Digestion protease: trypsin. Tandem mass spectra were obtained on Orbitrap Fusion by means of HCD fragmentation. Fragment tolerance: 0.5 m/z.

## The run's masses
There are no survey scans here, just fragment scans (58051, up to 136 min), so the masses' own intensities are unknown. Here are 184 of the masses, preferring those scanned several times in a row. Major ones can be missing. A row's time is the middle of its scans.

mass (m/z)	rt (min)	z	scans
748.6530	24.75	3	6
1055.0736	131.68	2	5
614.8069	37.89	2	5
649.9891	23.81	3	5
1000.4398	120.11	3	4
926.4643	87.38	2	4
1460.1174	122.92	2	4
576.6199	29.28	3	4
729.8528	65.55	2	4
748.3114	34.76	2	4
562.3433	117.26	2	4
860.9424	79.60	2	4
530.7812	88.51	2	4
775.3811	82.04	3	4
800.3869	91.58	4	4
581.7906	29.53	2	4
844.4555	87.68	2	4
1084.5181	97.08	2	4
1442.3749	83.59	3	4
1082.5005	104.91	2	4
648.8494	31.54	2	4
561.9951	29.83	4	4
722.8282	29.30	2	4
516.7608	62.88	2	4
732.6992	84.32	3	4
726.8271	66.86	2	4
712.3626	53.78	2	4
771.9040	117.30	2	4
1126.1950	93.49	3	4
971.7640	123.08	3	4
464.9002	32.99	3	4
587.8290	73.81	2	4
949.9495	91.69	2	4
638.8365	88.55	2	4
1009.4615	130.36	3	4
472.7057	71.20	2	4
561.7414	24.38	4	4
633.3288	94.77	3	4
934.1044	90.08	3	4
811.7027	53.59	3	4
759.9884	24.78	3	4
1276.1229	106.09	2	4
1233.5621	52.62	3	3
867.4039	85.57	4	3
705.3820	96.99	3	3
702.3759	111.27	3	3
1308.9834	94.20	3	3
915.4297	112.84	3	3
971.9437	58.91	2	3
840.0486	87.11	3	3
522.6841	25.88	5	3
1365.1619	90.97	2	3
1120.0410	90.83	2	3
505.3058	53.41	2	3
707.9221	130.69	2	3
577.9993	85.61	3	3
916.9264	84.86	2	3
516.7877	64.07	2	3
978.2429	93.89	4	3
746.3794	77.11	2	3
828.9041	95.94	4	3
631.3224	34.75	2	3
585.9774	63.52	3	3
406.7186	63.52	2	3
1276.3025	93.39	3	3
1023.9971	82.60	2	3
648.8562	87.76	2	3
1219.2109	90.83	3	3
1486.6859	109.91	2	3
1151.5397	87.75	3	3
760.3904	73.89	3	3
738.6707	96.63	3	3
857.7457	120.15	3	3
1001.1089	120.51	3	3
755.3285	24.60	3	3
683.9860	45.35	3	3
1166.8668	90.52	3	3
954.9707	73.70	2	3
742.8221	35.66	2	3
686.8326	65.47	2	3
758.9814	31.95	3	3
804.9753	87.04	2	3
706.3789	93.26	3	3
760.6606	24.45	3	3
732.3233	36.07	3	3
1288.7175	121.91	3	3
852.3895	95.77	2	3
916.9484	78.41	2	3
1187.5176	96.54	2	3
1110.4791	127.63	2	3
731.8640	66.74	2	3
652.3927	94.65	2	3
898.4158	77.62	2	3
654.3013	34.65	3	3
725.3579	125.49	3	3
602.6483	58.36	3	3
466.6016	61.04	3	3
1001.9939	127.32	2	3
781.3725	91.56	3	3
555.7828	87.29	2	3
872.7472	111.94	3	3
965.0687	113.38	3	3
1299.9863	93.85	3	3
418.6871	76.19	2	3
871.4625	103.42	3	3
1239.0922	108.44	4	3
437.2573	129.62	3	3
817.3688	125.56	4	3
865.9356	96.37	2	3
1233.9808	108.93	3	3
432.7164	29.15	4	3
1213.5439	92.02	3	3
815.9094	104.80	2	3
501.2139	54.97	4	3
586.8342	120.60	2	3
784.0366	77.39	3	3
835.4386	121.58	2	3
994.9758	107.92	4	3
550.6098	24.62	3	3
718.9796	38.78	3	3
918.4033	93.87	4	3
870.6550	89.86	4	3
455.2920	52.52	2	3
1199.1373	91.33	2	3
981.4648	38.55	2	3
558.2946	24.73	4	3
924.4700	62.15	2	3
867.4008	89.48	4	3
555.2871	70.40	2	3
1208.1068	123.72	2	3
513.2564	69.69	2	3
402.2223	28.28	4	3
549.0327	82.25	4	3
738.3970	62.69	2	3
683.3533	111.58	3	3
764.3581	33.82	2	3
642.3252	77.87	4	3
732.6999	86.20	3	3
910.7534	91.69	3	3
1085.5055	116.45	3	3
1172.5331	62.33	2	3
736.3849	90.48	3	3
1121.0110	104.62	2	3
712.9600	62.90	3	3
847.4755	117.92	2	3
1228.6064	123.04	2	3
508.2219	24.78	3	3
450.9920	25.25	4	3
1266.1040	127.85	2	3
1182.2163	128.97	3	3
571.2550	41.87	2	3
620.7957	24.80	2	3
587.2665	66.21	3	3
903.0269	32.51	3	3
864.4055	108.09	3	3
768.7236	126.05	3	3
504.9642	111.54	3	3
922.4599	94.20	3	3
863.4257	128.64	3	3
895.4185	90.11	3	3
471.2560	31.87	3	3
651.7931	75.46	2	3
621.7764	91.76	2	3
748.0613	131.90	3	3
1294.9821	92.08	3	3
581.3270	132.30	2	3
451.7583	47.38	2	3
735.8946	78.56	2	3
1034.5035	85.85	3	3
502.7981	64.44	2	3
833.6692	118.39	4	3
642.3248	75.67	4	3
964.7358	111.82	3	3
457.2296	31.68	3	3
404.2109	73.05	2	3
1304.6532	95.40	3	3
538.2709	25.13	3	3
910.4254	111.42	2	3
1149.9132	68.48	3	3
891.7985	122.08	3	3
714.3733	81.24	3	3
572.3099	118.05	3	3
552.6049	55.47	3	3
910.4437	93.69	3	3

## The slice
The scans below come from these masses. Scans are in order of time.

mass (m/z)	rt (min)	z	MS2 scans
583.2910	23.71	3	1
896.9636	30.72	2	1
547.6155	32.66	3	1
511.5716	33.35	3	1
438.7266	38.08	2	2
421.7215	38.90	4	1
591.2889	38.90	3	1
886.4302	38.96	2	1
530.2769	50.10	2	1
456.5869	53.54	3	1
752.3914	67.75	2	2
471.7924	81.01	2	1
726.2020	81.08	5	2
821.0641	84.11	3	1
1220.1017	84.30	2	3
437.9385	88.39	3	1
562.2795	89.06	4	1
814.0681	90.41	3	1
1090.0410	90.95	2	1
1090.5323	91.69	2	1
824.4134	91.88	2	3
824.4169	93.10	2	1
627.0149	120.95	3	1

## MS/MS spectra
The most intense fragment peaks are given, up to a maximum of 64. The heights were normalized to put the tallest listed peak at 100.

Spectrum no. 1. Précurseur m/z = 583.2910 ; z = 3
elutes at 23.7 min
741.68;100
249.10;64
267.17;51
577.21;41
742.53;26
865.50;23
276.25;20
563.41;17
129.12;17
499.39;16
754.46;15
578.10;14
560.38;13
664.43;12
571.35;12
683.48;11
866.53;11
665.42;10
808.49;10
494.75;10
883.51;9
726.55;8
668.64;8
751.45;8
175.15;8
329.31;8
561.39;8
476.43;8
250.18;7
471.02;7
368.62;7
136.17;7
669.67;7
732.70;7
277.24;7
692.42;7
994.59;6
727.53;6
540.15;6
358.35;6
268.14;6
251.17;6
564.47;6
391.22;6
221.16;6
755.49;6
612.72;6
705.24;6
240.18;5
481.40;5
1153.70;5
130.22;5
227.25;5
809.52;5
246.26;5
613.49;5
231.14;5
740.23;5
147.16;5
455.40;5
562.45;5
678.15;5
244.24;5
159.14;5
Best match: SRPGTPSAEGGSTSSTLR (confidence 99%)
Identified fragments:
m/z 175.15: y1
m/z 227.25: b2-17
m/z 244.24: b2
m/z 471.02: b10^2
m/z 476.43: y4
m/z 481.40: b5-18
m/z 499.39: b5 or b11^2
m/z 563.41: y5
m/z 564.47: y5+i
m/z 664.43: y6
m/z 683.48: b7
m/z 726.55: a8
m/z 751.45: y7
m/z 754.46: b8
m/z 755.49: b8+i
m/z 808.49: y8
m/z 809.52: y8+i
m/z 865.50: y9
m/z 866.53: y9+i
m/z 883.51: b9
m/z 994.59: y10

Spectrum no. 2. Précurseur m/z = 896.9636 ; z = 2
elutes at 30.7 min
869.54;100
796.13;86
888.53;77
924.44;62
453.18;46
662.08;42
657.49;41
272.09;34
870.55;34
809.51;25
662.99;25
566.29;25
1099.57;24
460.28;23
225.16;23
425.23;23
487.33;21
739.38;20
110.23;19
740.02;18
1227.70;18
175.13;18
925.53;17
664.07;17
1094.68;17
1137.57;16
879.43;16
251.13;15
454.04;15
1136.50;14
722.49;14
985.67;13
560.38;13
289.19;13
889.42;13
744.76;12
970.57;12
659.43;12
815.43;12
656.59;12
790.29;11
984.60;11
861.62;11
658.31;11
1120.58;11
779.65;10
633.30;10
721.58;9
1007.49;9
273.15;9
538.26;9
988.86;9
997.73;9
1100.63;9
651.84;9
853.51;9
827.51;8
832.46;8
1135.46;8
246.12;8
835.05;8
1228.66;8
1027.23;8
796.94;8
Best match: SDLHIKDDPDGIPSKR (confidence 99%)
Identified fragments:
m/z 110.23: Imm-H
m/z 175.13: y1 or a2
m/z 425.23: a4
m/z 453.18: b4
m/z 454.04: b4+i
m/z 487.33: y4
m/z 538.26: a5
m/z 566.29: b5
m/z 657.49: y6
m/z 658.31: y6+i
m/z 662.08: y12-18^2
m/z 739.38: y13^2
m/z 796.13: y14^2
m/z 809.51: b7
m/z 853.51: y15^2
m/z 869.54: y8
m/z 870.55: y8+i
m/z 924.44: b8
m/z 925.53: b8+i
m/z 984.60: y9
m/z 1099.57: y10
m/z 1100.63: y10+i
m/z 1136.50: b10
m/z 1227.70: y11
m/z 1228.66: y11+i

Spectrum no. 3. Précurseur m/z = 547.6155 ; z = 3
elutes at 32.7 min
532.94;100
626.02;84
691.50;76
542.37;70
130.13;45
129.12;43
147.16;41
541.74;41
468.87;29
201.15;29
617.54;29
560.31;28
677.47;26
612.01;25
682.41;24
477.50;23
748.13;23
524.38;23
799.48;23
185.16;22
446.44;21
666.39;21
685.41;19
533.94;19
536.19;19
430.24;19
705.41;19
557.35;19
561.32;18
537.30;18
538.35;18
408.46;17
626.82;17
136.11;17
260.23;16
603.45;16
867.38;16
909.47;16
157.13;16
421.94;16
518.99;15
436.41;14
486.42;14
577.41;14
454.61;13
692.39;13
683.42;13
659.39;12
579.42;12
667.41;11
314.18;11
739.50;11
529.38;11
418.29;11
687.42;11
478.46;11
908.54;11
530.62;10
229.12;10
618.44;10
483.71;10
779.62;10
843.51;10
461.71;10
Best match: RVETAQNHQWMLK (confidence 99%)
Identified fragments:
m/z 129.12: a1 or y1-18
m/z 147.16: y1
m/z 260.23: y2
m/z 421.94: y6^2
m/z 468.87: b8^2
m/z 486.42: b4
m/z 532.94: b9^2
m/z 541.74: precursor-18^3
m/z 557.35: b5
m/z 560.31: y4-17
m/z 577.41: y4
m/z 626.02: b10^2
m/z 685.41: b6
m/z 687.42: y5-18
m/z 691.50: b11^2
m/z 705.41: y5
m/z 748.13: b12^2
m/z 799.48: b7

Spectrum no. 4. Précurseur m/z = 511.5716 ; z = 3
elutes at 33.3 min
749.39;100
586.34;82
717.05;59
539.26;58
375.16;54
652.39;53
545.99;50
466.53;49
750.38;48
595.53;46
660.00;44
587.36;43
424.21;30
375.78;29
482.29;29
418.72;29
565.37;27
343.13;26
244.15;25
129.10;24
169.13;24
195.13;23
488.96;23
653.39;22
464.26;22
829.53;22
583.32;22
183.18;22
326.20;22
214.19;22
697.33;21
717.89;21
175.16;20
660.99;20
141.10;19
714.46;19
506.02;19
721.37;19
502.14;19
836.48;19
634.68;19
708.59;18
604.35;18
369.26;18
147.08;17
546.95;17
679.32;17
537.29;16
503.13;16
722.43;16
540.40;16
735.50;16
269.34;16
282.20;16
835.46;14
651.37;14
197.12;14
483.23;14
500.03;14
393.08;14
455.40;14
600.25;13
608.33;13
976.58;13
Best match: GHSSLTNSPLDSSCK (confidence 90%)
Identified fragments:
m/z 129.10: y1-18
m/z 147.08: y1
m/z 169.13: y3^2
m/z 195.13: b2
m/z 282.20: b3
m/z 369.26: b4
m/z 375.16: y7^2
m/z 418.72: y8^2
m/z 424.21: y4
m/z 464.26: b5-18
m/z 482.29: b5
m/z 488.96: b10-18^2
m/z 539.26: y5
m/z 540.40: y5+i
m/z 583.32: b6
m/z 652.39: y6
m/z 653.39: y6+i
m/z 679.32: b7-18
m/z 697.33: b7
m/z 749.39: y7
m/z 750.38: y7+i
m/z 836.48: y8

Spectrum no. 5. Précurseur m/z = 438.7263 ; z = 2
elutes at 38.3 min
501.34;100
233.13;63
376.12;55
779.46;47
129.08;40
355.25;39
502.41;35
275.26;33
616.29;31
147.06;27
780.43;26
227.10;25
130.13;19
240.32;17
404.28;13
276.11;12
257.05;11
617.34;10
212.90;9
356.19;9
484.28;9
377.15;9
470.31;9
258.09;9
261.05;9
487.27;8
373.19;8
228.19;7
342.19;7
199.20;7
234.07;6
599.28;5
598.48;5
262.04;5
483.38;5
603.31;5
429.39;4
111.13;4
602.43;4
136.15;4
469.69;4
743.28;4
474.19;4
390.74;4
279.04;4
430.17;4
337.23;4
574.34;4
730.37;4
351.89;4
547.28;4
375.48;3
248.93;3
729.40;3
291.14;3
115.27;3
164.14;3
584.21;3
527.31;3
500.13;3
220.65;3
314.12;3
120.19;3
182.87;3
Best match: PYDPEKK (confidence 99%)
Identified fragments:
m/z 129.08: y1-18
m/z 136.15: Imm-Y
m/z 147.06: y1
m/z 233.13: a2
m/z 261.05: b2
m/z 275.26: y2
m/z 376.12: b3
m/z 377.15: b3+i
m/z 404.28: y3
m/z 483.38: y4-18
m/z 484.28: y4-17
m/z 501.34: y4
m/z 502.41: y4+i
m/z 584.21: b5-18
m/z 599.28: y5-17
m/z 616.29: y5
m/z 617.34: y5+i
m/z 730.37: b6
m/z 779.46: y6
m/z 780.43: y6+i

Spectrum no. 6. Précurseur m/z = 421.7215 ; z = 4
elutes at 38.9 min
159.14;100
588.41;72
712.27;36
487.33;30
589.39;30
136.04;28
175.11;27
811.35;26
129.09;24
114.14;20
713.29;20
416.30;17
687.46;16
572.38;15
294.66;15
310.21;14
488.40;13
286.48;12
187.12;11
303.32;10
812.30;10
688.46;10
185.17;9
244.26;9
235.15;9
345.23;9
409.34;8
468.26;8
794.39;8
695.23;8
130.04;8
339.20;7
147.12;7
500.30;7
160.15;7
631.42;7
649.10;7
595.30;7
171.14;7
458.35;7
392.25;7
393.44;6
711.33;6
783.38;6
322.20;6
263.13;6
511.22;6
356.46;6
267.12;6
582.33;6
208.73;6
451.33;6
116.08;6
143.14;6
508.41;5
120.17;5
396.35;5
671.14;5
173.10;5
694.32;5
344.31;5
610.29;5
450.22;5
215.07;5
Best match: SVSNHEEDVVTALKR (confidence 99%)
Identified fragments:
m/z 159.14: a2
m/z 175.11: y1
m/z 187.12: b2
m/z 244.26: y4^2
m/z 294.66: y5^2
m/z 303.32: y2
m/z 392.25: b7^2
m/z 416.30: y3
m/z 451.33: y8^2
m/z 487.33: y4
m/z 488.40: y4+i
m/z 588.41: y5
m/z 589.39: y5+i
m/z 649.10: y11^2
m/z 687.46: y6
m/z 783.38: b7

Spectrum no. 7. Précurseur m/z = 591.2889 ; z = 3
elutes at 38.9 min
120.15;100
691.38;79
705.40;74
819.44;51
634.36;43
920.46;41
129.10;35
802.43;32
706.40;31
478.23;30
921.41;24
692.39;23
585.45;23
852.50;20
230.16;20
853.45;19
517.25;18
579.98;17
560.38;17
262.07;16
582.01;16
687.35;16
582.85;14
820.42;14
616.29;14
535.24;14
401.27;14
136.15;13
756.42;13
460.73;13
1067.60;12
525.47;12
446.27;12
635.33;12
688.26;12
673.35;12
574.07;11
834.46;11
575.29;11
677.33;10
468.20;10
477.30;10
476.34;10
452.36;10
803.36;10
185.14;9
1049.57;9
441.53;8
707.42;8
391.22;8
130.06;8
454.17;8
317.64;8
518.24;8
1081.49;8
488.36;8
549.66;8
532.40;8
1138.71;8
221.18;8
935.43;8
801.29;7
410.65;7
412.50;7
Best match: KTCTTVAFTQVNSEDK (confidence 90%)
Identified fragments:
m/z 120.15: Imm-F
m/z 129.10: y1-18
m/z 230.16: b2
m/z 262.07: y2
m/z 317.64: b6^2
m/z 391.22: y3
m/z 460.73: y8^2
m/z 477.30: b9^2
m/z 478.23: y4
m/z 517.25: b5-18
m/z 525.47: y9-18^2
m/z 532.40: b10-18^2
m/z 535.24: b5
m/z 582.01: b11-18^2
m/z 585.45: precursor-18^3
m/z 616.29: b6-18
m/z 634.36: b6
m/z 635.33: b6+i
m/z 673.35: y6-18
m/z 687.35: b7-18
m/z 691.38: y6
m/z 692.39: y6+i
m/z 705.40: b7
m/z 706.40: b7+i
m/z 801.29: y7-18
m/z 802.43: y7-17
m/z 803.36: y7-17+i
m/z 819.44: y7
m/z 820.42: y7+i
m/z 834.46: b8-18
m/z 852.50: b8
m/z 920.46: y8
m/z 921.41: y8+i
m/z 935.43: b9-18
m/z 1049.57: y9-18
m/z 1067.60: y9
m/z 1081.49: b10
m/z 1138.71: y10

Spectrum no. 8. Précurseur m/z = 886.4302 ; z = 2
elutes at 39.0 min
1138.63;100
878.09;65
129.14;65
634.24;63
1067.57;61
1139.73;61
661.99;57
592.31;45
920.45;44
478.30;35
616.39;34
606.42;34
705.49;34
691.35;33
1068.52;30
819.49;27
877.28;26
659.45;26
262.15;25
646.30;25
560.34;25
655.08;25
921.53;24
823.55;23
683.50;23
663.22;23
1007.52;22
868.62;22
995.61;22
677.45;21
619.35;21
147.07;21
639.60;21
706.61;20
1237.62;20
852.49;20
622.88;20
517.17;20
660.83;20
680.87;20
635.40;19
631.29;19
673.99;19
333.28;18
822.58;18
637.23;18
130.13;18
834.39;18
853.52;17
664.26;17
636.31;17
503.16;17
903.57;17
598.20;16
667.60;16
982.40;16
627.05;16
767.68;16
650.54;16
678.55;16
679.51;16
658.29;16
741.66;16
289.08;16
The same neutral mass as scan 7, in a different charge state and at about the same time. The peaks in common include scan 7's b8, y2, y4, y6, y7, y8, y9 and y10.
Best match: KTCTTVAFTQVNSEDK (confidence 90%)
Identified fragments:
m/z 129.14: y1-18
m/z 147.07: y1
m/z 262.15: y2
m/z 333.28: b3
m/z 478.30: y4
m/z 592.31: y5
m/z 606.42: a6
m/z 616.39: b6-18
m/z 619.35: y11^2
m/z 634.24: b6
m/z 635.40: b6+i
m/z 677.45: a7
m/z 691.35: y6
m/z 705.49: b7
m/z 819.49: y7
m/z 822.58: y15^2
m/z 834.39: b8-18
m/z 852.49: b8
m/z 920.45: y8
m/z 921.53: y8+i
m/z 1067.57: y9
m/z 1068.52: y9+i
m/z 1138.63: y10
m/z 1139.73: y10+i
m/z 1237.62: y11

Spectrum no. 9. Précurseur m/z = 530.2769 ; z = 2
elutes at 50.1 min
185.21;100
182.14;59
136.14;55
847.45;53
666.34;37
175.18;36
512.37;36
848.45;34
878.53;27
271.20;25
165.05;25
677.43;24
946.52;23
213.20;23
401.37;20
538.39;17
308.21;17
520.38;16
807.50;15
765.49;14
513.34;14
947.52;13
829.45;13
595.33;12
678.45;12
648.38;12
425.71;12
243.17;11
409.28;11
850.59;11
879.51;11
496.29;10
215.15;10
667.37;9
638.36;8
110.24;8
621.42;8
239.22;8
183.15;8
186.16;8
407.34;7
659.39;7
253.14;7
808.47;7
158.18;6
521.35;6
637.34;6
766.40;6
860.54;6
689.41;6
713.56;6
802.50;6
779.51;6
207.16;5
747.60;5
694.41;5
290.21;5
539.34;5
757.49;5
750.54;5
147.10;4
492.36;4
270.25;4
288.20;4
Best match: IVGIHTEGAY (confidence 99%)
Identified fragments:
m/z 110.24: Imm-H
m/z 136.14: Imm-Y
m/z 182.14: y1
m/z 185.21: a2
m/z 213.20: b2
m/z 253.14: y2
m/z 270.25: b3
m/z 492.36: a5
m/z 520.38: b5
m/z 621.42: b6
m/z 659.39: y6-18
m/z 677.43: y6
m/z 678.45: y6+i
m/z 750.54: b7
m/z 779.51: a8
m/z 807.50: b8
m/z 808.47: b8+i
m/z 829.45: y8-18
m/z 847.45: y8
m/z 848.45: y8+i
m/z 860.54: b9-18
m/z 878.53: b9
m/z 879.51: b9+i
m/z 946.52: y9
m/z 947.52: y9+i

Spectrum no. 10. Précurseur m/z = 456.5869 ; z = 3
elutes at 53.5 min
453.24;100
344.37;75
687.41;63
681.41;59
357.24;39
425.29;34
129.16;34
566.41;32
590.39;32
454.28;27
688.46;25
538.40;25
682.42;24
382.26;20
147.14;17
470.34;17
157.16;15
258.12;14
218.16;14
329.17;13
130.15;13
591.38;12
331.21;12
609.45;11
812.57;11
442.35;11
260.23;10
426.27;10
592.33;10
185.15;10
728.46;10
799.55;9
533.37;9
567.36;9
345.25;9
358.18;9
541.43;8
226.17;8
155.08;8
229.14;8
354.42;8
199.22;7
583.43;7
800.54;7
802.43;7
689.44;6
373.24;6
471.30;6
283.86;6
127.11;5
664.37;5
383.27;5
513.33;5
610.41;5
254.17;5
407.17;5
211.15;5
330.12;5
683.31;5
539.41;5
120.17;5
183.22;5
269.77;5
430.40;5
Best match: RPGAALDPGCVLAK (confidence 90%)
Identified fragments:
m/z 129.16: a1 or y1-18
m/z 147.14: y1
m/z 218.16: y2
m/z 226.17: a2
m/z 254.17: b2
m/z 283.86: b6^2
m/z 331.21: y3
m/z 344.37: y7^2
m/z 382.26: b4
m/z 383.27: b4+i
m/z 425.29: a5
m/z 430.40: y4
m/z 453.24: b5
m/z 454.28: b5+i
m/z 533.37: y5
m/z 538.40: a6
m/z 566.41: b6
m/z 567.36: b6+i
m/z 590.39: y6
m/z 591.38: y6+i
m/z 664.37: b7-17
m/z 681.41: b7
m/z 682.42: b7+i
m/z 687.41: y7
m/z 688.46: y7+i
m/z 802.43: y8

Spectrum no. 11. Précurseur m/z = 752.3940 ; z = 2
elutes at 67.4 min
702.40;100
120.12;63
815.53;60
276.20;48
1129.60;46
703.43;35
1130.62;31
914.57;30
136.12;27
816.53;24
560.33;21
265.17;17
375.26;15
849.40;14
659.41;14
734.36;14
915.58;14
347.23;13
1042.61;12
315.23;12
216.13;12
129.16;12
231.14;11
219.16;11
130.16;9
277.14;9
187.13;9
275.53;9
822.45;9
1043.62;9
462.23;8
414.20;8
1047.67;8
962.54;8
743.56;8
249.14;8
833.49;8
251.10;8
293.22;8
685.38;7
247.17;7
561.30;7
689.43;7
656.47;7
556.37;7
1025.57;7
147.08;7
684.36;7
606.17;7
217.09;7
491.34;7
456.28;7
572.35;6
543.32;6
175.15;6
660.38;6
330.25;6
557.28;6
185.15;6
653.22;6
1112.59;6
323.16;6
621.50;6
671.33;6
Best match: GAFVSQVLPNS(+27.99)SAAK (confidence 45%) or GAFVSQVLPNSS(+27.99)AAK (confidence 45%) or something unlisted (confidence 10%)
The peaks do not settle the modification site.
Identified fragments under the best match:
m/z 120.12: Imm-F
m/z 129.16: b2
m/z 147.08: y1
m/z 276.20: b3
m/z 347.23: a4
m/z 375.26: b4
m/z 462.23: b5
m/z 491.34: y5
m/z 572.35: b6-18
m/z 671.33: b7-18
m/z 684.36: y7-18
m/z 685.38: y7-17
m/z 689.43: b7
m/z 702.40: y7
m/z 703.43: y7+i
m/z 743.56: precursor-18^2
m/z 815.53: y8
m/z 816.53: y8+i
m/z 914.57: y9
m/z 915.58: y9+i
m/z 1025.57: y10-17
m/z 1042.61: y10
m/z 1043.62: y10+i
m/z 1112.59: y11-17
m/z 1129.60: y11
m/z 1130.62: y11+i

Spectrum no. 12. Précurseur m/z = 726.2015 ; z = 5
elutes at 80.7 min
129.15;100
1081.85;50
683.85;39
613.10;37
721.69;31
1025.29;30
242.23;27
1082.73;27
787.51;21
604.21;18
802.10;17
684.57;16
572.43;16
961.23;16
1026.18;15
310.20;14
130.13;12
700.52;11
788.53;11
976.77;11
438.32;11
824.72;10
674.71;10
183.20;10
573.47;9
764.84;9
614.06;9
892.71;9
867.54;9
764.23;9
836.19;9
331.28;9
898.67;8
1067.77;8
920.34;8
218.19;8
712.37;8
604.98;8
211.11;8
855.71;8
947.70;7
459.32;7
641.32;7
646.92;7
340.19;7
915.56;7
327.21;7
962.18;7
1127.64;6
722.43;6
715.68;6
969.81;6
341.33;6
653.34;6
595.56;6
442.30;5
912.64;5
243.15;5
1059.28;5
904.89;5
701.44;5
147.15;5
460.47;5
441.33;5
Best match: LKPLELTQTHWVTLHNIHQLPPDQSQIQLAK (confidence 99%)
Identified fragments:
m/z 129.15: y1-18
m/z 147.15: y1
m/z 218.19: y2
m/z 242.23: b2
m/z 331.28: y3
m/z 441.33: y4-18
m/z 442.30: y4-17
m/z 459.32: y4
m/z 572.43: y5
m/z 613.10: y11^2
m/z 674.71: b11^2
m/z 700.52: y6
m/z 701.44: y6+i
m/z 721.69: b18^3
m/z 764.23: b19^3
m/z 787.51: y7
m/z 788.53: y7+i
m/z 802.10: y14^2 or b20^3
m/z 976.77: b25^3
m/z 1081.85: b18^2
m/z 1127.64: y10

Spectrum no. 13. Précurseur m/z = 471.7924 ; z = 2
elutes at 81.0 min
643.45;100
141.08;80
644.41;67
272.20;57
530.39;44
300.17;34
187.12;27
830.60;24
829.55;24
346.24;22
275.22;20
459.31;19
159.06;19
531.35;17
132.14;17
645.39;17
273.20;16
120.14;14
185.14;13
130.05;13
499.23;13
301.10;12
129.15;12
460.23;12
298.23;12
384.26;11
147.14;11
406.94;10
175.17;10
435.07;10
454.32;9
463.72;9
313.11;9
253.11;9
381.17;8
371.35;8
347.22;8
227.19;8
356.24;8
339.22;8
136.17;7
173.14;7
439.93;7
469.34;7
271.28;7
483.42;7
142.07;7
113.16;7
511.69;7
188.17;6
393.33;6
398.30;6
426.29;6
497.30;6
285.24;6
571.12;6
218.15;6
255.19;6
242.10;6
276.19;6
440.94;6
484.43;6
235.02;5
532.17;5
Best match: LWLALAGAK (confidence 99%)
Identified fragments:
m/z 129.15: y1-18
m/z 147.14: y1
m/z 159.06: Imm-W
m/z 218.15: y2
m/z 272.20: a2
m/z 275.22: y3
m/z 300.17: b2
m/z 346.24: y4
m/z 459.31: y5
m/z 530.39: y6
m/z 531.35: y6+i
m/z 643.45: y7
m/z 829.55: y8

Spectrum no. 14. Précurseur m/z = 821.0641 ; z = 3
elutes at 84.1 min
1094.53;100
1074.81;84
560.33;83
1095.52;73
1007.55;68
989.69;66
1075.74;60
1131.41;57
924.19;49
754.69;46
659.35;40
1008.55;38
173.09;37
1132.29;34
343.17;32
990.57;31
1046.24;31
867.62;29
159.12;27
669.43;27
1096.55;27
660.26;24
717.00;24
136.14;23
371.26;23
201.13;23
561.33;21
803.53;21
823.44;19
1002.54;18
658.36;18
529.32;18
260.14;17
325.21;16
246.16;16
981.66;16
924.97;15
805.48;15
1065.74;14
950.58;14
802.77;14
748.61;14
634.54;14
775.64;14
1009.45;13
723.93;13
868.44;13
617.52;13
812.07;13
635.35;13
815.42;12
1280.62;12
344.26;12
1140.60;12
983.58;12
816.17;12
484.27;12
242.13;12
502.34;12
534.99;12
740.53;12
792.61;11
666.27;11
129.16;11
Best match: unassigned

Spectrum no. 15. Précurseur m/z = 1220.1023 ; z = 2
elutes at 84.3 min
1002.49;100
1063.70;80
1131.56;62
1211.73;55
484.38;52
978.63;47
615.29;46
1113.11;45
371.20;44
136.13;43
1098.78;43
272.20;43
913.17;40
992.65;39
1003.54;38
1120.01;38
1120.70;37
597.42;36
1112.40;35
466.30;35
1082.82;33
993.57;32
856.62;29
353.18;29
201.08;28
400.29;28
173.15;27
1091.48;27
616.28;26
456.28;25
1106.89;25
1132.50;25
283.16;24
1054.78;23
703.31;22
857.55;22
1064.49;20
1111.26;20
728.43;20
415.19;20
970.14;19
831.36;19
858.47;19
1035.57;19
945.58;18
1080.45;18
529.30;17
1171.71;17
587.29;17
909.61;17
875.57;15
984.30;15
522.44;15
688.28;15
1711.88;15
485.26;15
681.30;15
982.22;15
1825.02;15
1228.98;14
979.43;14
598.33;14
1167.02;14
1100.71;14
Best match: SIIGLMIESNIHEGNQSSEQPR (confidence 99%)
Identified fragments:
m/z 173.15: a2
m/z 201.08: b2
m/z 272.20: y2
m/z 353.18: b4-18
m/z 371.20: b4
m/z 400.29: y3
m/z 456.28: a5
m/z 466.30: b5-18
m/z 484.38: b5
m/z 485.26: b5+i
m/z 529.30: y4
m/z 587.29: a6
m/z 597.42: b6-18
m/z 615.29: b6
m/z 703.31: y6
m/z 728.43: b7
m/z 831.36: y7
m/z 856.62: y15^2
m/z 857.55: b8
m/z 913.17: y16^2
m/z 945.58: y8
m/z 978.63: y17^2
m/z 1002.49: y9
m/z 1003.54: y9+i
m/z 1063.70: y19^2
m/z 1111.26: y20-18^2
m/z 1120.01: y20^2
m/z 1131.56: y10
m/z 1132.50: y10+i
m/z 1171.71: b11
m/z 1711.88: y15
m/z 1825.02: y16

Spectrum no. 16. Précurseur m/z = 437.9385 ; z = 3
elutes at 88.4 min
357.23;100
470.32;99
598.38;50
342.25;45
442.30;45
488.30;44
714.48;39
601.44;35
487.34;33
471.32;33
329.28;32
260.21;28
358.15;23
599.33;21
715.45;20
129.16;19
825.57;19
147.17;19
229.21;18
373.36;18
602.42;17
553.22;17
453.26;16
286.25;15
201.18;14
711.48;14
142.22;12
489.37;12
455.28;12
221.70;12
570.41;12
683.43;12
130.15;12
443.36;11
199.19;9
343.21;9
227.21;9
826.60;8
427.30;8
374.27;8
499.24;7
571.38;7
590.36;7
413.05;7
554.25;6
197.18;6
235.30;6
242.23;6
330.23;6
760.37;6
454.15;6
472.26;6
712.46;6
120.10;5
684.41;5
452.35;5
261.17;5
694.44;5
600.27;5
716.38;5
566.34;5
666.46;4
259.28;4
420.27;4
Best match: REAIQLLDILK (confidence 99%)
Identified fragments:
m/z 129.16: a1 or y1-18
m/z 147.17: y1
m/z 242.23: y2-18
m/z 260.21: y2
m/z 286.25: b2
m/z 329.28: a3
m/z 357.23: b3
m/z 358.15: b3+i
m/z 373.36: y3
m/z 442.30: a4
m/z 452.35: b4-18
m/z 453.26: b4-17
m/z 454.15: b4-17+i
m/z 470.32: b4 or b8^2
m/z 488.30: y4
m/z 489.37: y4+i
m/z 598.38: b5
m/z 599.33: b5+i
m/z 601.44: y5
m/z 602.42: y5+i
m/z 694.44: b6-17
m/z 711.48: b6
m/z 712.46: b6+i
m/z 714.48: y6
m/z 715.45: y6+i
m/z 825.57: y7-17
m/z 826.60: y7-17+i

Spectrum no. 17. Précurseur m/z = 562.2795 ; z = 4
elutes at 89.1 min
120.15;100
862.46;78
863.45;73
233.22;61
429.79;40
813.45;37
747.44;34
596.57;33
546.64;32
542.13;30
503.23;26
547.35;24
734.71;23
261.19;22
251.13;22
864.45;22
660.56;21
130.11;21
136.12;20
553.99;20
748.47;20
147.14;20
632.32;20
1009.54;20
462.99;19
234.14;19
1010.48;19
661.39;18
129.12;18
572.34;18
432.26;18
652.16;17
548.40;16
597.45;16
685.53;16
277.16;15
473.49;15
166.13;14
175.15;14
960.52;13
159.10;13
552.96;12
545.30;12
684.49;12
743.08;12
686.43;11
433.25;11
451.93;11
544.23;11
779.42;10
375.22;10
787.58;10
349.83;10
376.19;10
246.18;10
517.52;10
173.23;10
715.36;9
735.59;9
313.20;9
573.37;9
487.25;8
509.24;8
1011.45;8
Best match: KDMQEM(+15.99)FEAPVHLELWVK (confidence 95%)
Identified fragments:
m/z 120.15: Imm-F
m/z 129.12: y1-18
m/z 130.11: y1-17
m/z 147.14: y1
m/z 159.10: Imm-W
m/z 246.18: y2
m/z 375.22: b3
m/z 432.26: y3
m/z 462.99: y7^2
m/z 503.23: b4
m/z 545.30: y4
m/z 596.57: y10^2
m/z 632.32: b5
m/z 734.71: y12^2
m/z 779.42: b6
m/z 787.58: y6

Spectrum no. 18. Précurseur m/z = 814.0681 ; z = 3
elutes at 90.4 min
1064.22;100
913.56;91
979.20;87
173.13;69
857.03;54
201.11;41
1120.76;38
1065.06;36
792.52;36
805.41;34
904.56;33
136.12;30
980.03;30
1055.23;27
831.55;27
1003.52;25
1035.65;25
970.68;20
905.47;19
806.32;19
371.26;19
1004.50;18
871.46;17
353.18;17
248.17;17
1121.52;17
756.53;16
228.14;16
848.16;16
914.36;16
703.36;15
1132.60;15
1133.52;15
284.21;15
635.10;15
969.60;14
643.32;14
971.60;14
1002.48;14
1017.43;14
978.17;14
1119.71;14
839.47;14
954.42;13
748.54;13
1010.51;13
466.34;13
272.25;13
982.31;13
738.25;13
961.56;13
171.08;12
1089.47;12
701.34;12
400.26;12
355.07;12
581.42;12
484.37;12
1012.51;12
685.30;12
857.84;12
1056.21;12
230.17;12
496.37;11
Compared with scan 15, this peptide measures about 0.99 Da heavier. Shared peaks include that scan's b4, b5, y2, y3, y6, y7, y15^2 and y16^2.
Best match: SIIGLMIESNIHEGN(+0.98)QSSEQPR (confidence 80%) or SIIGLMIESN(+0.98)IHEGNQSSEQPR (confidence 10%)
The peaks do not settle the modification site.
Identified fragments under the best match:
m/z 173.13: a2
m/z 201.11: b2
m/z 272.25: y2
m/z 353.18: b4-18
m/z 371.26: b4
m/z 400.26: y3
m/z 466.34: b5-18
m/z 484.37: b5
m/z 703.36: y6
m/z 792.52: y14^2
m/z 805.41: b15^2
m/z 831.55: y7
m/z 839.47: b8-18
m/z 857.03: y15^2
m/z 913.56: y16^2
m/z 979.20: y17^2
m/z 1003.52: y9
m/z 1004.50: y9+i
m/z 1035.65: y18^2
m/z 1064.22: y19^2
m/z 1120.76: y20^2
m/z 1132.60: y10

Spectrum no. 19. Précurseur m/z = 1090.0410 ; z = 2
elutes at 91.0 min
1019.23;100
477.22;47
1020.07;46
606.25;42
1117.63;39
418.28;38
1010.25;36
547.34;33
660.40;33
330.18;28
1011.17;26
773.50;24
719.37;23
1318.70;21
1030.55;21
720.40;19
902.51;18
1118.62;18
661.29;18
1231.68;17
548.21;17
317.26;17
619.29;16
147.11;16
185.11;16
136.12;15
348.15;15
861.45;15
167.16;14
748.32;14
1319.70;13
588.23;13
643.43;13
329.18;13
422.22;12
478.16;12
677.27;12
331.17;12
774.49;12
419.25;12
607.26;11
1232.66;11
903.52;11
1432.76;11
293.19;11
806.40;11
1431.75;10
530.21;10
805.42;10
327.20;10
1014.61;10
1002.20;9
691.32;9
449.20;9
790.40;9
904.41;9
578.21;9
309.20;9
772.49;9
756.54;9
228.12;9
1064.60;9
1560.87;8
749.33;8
Best match: AAPSYEELSNSQELLETGIK (confidence 99%)
Identified fragments:
m/z 136.12: Imm-Y
m/z 147.11: y1
m/z 309.20: b4-18
m/z 317.26: y3
m/z 327.20: b4
m/z 418.28: y4
m/z 419.25: y4+i
m/z 530.21: y5-17
m/z 547.34: y5
m/z 619.29: b6
m/z 643.43: y6-17
m/z 660.40: y6
m/z 661.29: y6+i
m/z 748.32: b7
m/z 749.33: b7+i
m/z 756.54: y7-17
m/z 773.50: y7
m/z 774.49: y7+i
m/z 861.45: b8
m/z 902.51: y8
m/z 903.52: y8+i
m/z 1010.25: y18-18^2
m/z 1019.23: y18^2
m/z 1030.55: y9
m/z 1117.63: y10
m/z 1118.62: y10+i
m/z 1231.68: y11
m/z 1232.66: y11+i
m/z 1318.70: y12
m/z 1319.70: y12+i
m/z 1431.75: y13
m/z 1432.76: y13+i
m/z 1560.87: y14

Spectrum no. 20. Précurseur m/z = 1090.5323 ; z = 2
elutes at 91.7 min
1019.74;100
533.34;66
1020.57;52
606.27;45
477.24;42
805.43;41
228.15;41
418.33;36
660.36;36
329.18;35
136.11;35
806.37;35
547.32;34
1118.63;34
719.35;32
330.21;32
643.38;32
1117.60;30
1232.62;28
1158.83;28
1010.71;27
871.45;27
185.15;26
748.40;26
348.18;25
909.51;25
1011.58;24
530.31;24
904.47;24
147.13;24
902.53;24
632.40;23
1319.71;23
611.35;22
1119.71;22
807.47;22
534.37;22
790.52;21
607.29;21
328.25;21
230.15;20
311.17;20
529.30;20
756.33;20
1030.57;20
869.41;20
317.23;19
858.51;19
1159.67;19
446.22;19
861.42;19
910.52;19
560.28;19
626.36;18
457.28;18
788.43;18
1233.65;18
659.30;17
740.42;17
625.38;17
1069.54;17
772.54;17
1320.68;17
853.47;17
Against scan 19, this peptide measures about 0.98 Da heavier. Recurring here: scan 19's y1, y3, y4, y5, y6, y8, y9 and y10.
Best match: AAPSYEELSN(+0.98)SQELLETGIK (confidence 95%) or AAPSYEELSNSQ(+0.98)ELLETGIK (confidence 5%)
The peaks do not settle the modification site.
Identified fragments under the best match:
m/z 136.11: Imm-Y
m/z 147.13: y1
m/z 317.23: y3
m/z 418.33: y4
m/z 529.30: y5-18
m/z 530.31: y5-17
m/z 547.32: y5
m/z 643.38: y6-17
m/z 660.36: y6
m/z 748.40: b7
m/z 861.42: b8
m/z 902.53: y8
m/z 1019.74: y18^2
m/z 1030.57: y9
m/z 1117.60: y10
m/z 1232.62: y11
m/z 1233.65: y11+i
m/z 1319.71: y12
m/z 1320.68: y12+i

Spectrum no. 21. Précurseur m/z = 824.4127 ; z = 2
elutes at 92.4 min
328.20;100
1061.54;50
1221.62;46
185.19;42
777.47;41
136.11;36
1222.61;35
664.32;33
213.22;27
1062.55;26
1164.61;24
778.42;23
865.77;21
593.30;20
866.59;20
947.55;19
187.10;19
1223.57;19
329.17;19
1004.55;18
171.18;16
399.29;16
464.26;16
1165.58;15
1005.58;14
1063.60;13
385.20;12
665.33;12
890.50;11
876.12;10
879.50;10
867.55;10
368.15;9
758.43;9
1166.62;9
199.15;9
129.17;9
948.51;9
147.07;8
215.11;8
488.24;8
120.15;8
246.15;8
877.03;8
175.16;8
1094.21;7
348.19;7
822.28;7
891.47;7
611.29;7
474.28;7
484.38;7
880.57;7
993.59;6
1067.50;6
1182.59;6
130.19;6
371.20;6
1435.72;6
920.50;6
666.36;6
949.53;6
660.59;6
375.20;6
Best match: VLDVGCGGGILAESMAR (confidence 90%)
Identified fragments:
m/z 175.16: y1
m/z 185.19: a2
m/z 213.22: b2
m/z 246.15: y2
m/z 328.20: b3
m/z 399.29: a4
m/z 464.26: y4
m/z 474.28: y9^2
m/z 484.38: b5
m/z 593.30: y5
m/z 611.29: y13^2
m/z 664.32: y6
m/z 665.33: y6+i
m/z 758.43: b9
m/z 777.47: y7
m/z 778.42: y7+i
m/z 890.50: y8
m/z 891.47: y8+i
m/z 947.55: y9
m/z 948.51: y9+i
m/z 1004.55: y10
m/z 1005.58: y10+i
m/z 1061.54: y11
m/z 1062.55: y11+i
m/z 1164.61: y12
m/z 1165.58: y12+i
m/z 1221.62: y13
m/z 1222.61: y13+i
m/z 1435.72: y15

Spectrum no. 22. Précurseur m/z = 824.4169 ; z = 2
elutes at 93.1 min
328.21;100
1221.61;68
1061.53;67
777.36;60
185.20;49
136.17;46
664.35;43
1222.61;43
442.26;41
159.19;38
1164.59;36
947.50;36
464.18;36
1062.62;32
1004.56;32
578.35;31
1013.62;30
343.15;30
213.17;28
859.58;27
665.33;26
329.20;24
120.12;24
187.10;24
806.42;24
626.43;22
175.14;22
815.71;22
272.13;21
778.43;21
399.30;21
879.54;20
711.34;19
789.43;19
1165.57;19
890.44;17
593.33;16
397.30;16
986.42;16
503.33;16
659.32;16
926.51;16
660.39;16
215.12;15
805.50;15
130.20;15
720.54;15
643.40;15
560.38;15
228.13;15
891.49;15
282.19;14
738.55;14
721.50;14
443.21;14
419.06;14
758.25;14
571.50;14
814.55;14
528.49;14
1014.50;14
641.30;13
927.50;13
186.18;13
The same precursor as scan 21. Recurring here: scan 21's y6, y7, y8, y9, y10, y11, y12 and y13.
Best match: VLDVGCGGGILAESMAR (confidence 90%)
Identified fragments:
m/z 175.14: y1
m/z 185.20: a2
m/z 213.17: b2
m/z 228.13: y2-18
m/z 328.21: b3
m/z 399.30: a4
m/z 464.18: y4
m/z 593.33: y5
m/z 664.35: y6
m/z 758.25: b9
m/z 777.36: y7
m/z 778.43: y7+i
m/z 815.71: precursor-18^2
m/z 890.44: y8
m/z 947.50: y9
m/z 1004.56: y10
m/z 1061.53: y11
m/z 1062.62: y11+i
m/z 1164.59: y12
m/z 1165.57: y12+i
m/z 1221.61: y13
m/z 1222.61: y13+i

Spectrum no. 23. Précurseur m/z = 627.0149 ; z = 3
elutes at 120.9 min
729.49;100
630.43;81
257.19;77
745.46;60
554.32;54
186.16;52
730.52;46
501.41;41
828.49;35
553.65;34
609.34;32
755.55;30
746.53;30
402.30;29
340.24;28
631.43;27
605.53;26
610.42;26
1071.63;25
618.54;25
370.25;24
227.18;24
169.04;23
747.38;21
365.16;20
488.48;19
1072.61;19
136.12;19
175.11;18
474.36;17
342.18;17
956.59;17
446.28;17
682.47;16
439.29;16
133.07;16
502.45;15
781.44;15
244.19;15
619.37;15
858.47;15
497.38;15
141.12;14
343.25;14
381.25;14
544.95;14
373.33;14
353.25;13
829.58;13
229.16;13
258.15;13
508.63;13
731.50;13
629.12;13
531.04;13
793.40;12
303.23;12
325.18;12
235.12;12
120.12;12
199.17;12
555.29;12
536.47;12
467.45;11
Best match: GQALPELVDQVVEVVQR (confidence 99%)
Identified fragments:
m/z 175.11: y1
m/z 186.16: b2
m/z 229.16: a3
m/z 257.19: b3
m/z 303.23: y2
m/z 353.25: b4-17
m/z 370.25: b4
m/z 402.30: y3
m/z 439.29: a5
m/z 467.45: b5
m/z 501.41: y4
m/z 502.45: y4+i
m/z 536.47: y9^2
m/z 630.43: y5
m/z 631.43: y5+i
m/z 729.49: y6
m/z 730.52: y6+i
m/z 755.55: y13^2
m/z 828.49: y7
m/z 829.58: y7+i
m/z 956.59: y8
m/z 1071.63: y9
m/z 1072.61: y9+i

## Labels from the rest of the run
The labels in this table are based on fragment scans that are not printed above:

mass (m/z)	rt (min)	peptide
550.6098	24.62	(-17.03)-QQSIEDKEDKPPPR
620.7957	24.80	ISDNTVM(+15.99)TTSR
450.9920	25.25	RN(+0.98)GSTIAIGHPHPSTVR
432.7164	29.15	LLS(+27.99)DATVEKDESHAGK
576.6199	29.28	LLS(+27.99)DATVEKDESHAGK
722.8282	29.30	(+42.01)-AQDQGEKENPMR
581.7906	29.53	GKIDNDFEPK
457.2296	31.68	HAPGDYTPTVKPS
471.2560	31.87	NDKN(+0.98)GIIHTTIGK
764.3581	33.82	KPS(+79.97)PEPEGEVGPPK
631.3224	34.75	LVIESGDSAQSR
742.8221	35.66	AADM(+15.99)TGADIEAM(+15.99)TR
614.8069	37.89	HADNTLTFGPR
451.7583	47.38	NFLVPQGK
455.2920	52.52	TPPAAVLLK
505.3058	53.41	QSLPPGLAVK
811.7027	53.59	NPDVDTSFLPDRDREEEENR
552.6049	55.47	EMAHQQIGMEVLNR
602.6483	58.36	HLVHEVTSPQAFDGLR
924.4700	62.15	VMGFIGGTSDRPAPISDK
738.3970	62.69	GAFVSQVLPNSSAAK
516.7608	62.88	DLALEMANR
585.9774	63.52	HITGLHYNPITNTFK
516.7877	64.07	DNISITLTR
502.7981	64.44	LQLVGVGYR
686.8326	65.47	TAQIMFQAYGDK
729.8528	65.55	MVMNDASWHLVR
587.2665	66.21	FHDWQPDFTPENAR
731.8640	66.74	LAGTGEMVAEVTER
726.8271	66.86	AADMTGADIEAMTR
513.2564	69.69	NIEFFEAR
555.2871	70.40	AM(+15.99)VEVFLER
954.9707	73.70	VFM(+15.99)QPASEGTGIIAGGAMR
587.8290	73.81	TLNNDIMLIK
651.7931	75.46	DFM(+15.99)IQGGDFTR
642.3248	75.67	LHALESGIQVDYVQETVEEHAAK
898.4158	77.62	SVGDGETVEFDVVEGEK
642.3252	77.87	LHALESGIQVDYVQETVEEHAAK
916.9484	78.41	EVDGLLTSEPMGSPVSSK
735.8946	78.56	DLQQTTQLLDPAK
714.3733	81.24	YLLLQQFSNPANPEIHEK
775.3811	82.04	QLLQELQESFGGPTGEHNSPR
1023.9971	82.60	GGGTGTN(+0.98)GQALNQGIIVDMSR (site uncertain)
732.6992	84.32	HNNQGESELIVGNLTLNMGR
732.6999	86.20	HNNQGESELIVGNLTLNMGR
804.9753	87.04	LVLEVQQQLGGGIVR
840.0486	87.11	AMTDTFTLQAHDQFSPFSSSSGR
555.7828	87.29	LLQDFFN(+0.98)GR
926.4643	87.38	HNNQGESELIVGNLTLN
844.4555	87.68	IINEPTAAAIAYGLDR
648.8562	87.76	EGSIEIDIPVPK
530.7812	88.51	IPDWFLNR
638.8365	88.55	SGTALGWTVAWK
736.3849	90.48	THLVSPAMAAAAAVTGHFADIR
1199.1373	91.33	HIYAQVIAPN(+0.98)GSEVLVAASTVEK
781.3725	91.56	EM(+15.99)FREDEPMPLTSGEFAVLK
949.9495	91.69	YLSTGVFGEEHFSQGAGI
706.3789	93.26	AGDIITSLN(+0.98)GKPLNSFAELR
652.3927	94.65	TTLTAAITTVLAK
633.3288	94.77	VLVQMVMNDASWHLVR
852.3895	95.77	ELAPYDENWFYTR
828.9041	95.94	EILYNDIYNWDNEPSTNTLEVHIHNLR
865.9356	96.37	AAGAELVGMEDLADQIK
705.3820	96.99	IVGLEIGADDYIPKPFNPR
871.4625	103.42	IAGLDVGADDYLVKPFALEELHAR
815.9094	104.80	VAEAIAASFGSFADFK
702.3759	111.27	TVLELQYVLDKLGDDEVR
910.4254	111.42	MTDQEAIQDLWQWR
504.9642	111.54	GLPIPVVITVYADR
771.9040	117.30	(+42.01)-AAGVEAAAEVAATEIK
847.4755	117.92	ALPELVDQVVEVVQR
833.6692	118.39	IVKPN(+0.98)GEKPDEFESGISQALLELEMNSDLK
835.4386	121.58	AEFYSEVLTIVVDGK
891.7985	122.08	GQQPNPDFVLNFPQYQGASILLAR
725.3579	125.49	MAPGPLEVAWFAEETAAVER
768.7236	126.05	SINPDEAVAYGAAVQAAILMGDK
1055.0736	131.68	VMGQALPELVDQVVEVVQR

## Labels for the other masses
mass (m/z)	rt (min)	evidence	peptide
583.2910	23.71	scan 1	SRPGTPSAEGGSTSSTLR
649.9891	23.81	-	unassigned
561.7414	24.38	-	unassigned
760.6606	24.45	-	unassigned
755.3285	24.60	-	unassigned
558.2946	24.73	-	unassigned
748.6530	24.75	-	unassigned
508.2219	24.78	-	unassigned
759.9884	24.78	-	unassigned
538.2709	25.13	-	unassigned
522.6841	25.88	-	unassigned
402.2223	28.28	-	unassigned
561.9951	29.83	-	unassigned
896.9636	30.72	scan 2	SDLHIKDDPDGIPSKR
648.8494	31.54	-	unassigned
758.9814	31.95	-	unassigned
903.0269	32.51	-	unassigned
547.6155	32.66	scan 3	RVETAQNHQWMLK
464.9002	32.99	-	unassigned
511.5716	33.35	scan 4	GHSSLTNSPLDSSCK
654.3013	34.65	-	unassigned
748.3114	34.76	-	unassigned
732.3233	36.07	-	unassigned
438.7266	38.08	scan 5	PYDPEKK
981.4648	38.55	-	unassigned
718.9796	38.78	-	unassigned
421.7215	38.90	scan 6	SVSNHEEDVVTALKR
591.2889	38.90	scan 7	KTCTTVAFTQVNSEDK
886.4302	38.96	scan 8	KTCTTVAFTQVNSEDK
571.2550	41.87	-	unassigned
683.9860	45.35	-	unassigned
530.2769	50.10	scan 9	IVGIHTEGAY
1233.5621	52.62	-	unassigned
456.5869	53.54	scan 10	RPGAALDPGCVLAK
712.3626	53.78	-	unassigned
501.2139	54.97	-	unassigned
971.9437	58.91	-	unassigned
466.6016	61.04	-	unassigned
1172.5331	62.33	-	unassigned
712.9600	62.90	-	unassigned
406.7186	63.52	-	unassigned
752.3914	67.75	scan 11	GAFVSQVLPNS(+27.99)SAAK (site uncertain)
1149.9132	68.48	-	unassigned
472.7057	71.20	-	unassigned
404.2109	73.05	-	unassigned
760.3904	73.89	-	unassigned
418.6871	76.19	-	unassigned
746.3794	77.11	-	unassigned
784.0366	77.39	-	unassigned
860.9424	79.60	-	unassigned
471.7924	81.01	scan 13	LWLALAGAK
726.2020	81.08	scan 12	LKPLELTQTHWVTLHNIHQLPPDQSQIQLAK
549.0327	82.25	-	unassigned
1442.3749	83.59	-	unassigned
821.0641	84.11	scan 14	unassigned
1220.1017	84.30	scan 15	SIIGLMIESNIHEGNQSSEQPR
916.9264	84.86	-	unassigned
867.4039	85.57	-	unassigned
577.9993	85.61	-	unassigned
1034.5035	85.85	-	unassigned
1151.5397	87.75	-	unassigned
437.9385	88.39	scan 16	REAIQLLDILK
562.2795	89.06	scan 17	KDMQEM(+15.99)FEAPVHLELWVK
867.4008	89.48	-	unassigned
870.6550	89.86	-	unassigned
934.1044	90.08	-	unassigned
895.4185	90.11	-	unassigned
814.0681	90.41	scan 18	SIIGLMIESNIHEGN(+0.98)QSSEQPR (site uncertain)
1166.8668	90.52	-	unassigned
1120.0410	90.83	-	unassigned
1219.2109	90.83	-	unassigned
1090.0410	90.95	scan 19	AAPSYEELSNSQELLETGIK
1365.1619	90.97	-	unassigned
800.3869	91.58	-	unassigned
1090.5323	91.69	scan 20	AAPSYEELSN(+0.98)SQELLETGIK (site uncertain)
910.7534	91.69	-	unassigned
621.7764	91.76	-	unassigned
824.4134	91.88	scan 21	VLDVGCGGGILAESMAR
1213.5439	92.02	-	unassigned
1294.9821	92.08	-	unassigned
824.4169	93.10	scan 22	VLDVGCGGGILAESMAR
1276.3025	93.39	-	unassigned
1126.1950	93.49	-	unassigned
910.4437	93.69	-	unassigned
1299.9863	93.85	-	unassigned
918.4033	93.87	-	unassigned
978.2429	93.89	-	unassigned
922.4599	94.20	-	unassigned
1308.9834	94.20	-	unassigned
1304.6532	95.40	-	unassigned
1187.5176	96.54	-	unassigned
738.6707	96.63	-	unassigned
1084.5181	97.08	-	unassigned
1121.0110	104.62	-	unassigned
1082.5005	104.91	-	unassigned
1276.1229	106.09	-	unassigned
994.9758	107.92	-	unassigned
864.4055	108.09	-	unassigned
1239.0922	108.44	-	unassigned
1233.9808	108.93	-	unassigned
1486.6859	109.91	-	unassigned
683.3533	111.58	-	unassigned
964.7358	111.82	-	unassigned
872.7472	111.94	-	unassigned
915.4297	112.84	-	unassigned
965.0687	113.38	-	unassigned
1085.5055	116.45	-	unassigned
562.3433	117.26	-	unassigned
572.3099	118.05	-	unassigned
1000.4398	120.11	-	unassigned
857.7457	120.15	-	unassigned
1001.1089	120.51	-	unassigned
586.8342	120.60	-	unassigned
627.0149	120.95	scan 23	GQALPELVDQVVEVVQR
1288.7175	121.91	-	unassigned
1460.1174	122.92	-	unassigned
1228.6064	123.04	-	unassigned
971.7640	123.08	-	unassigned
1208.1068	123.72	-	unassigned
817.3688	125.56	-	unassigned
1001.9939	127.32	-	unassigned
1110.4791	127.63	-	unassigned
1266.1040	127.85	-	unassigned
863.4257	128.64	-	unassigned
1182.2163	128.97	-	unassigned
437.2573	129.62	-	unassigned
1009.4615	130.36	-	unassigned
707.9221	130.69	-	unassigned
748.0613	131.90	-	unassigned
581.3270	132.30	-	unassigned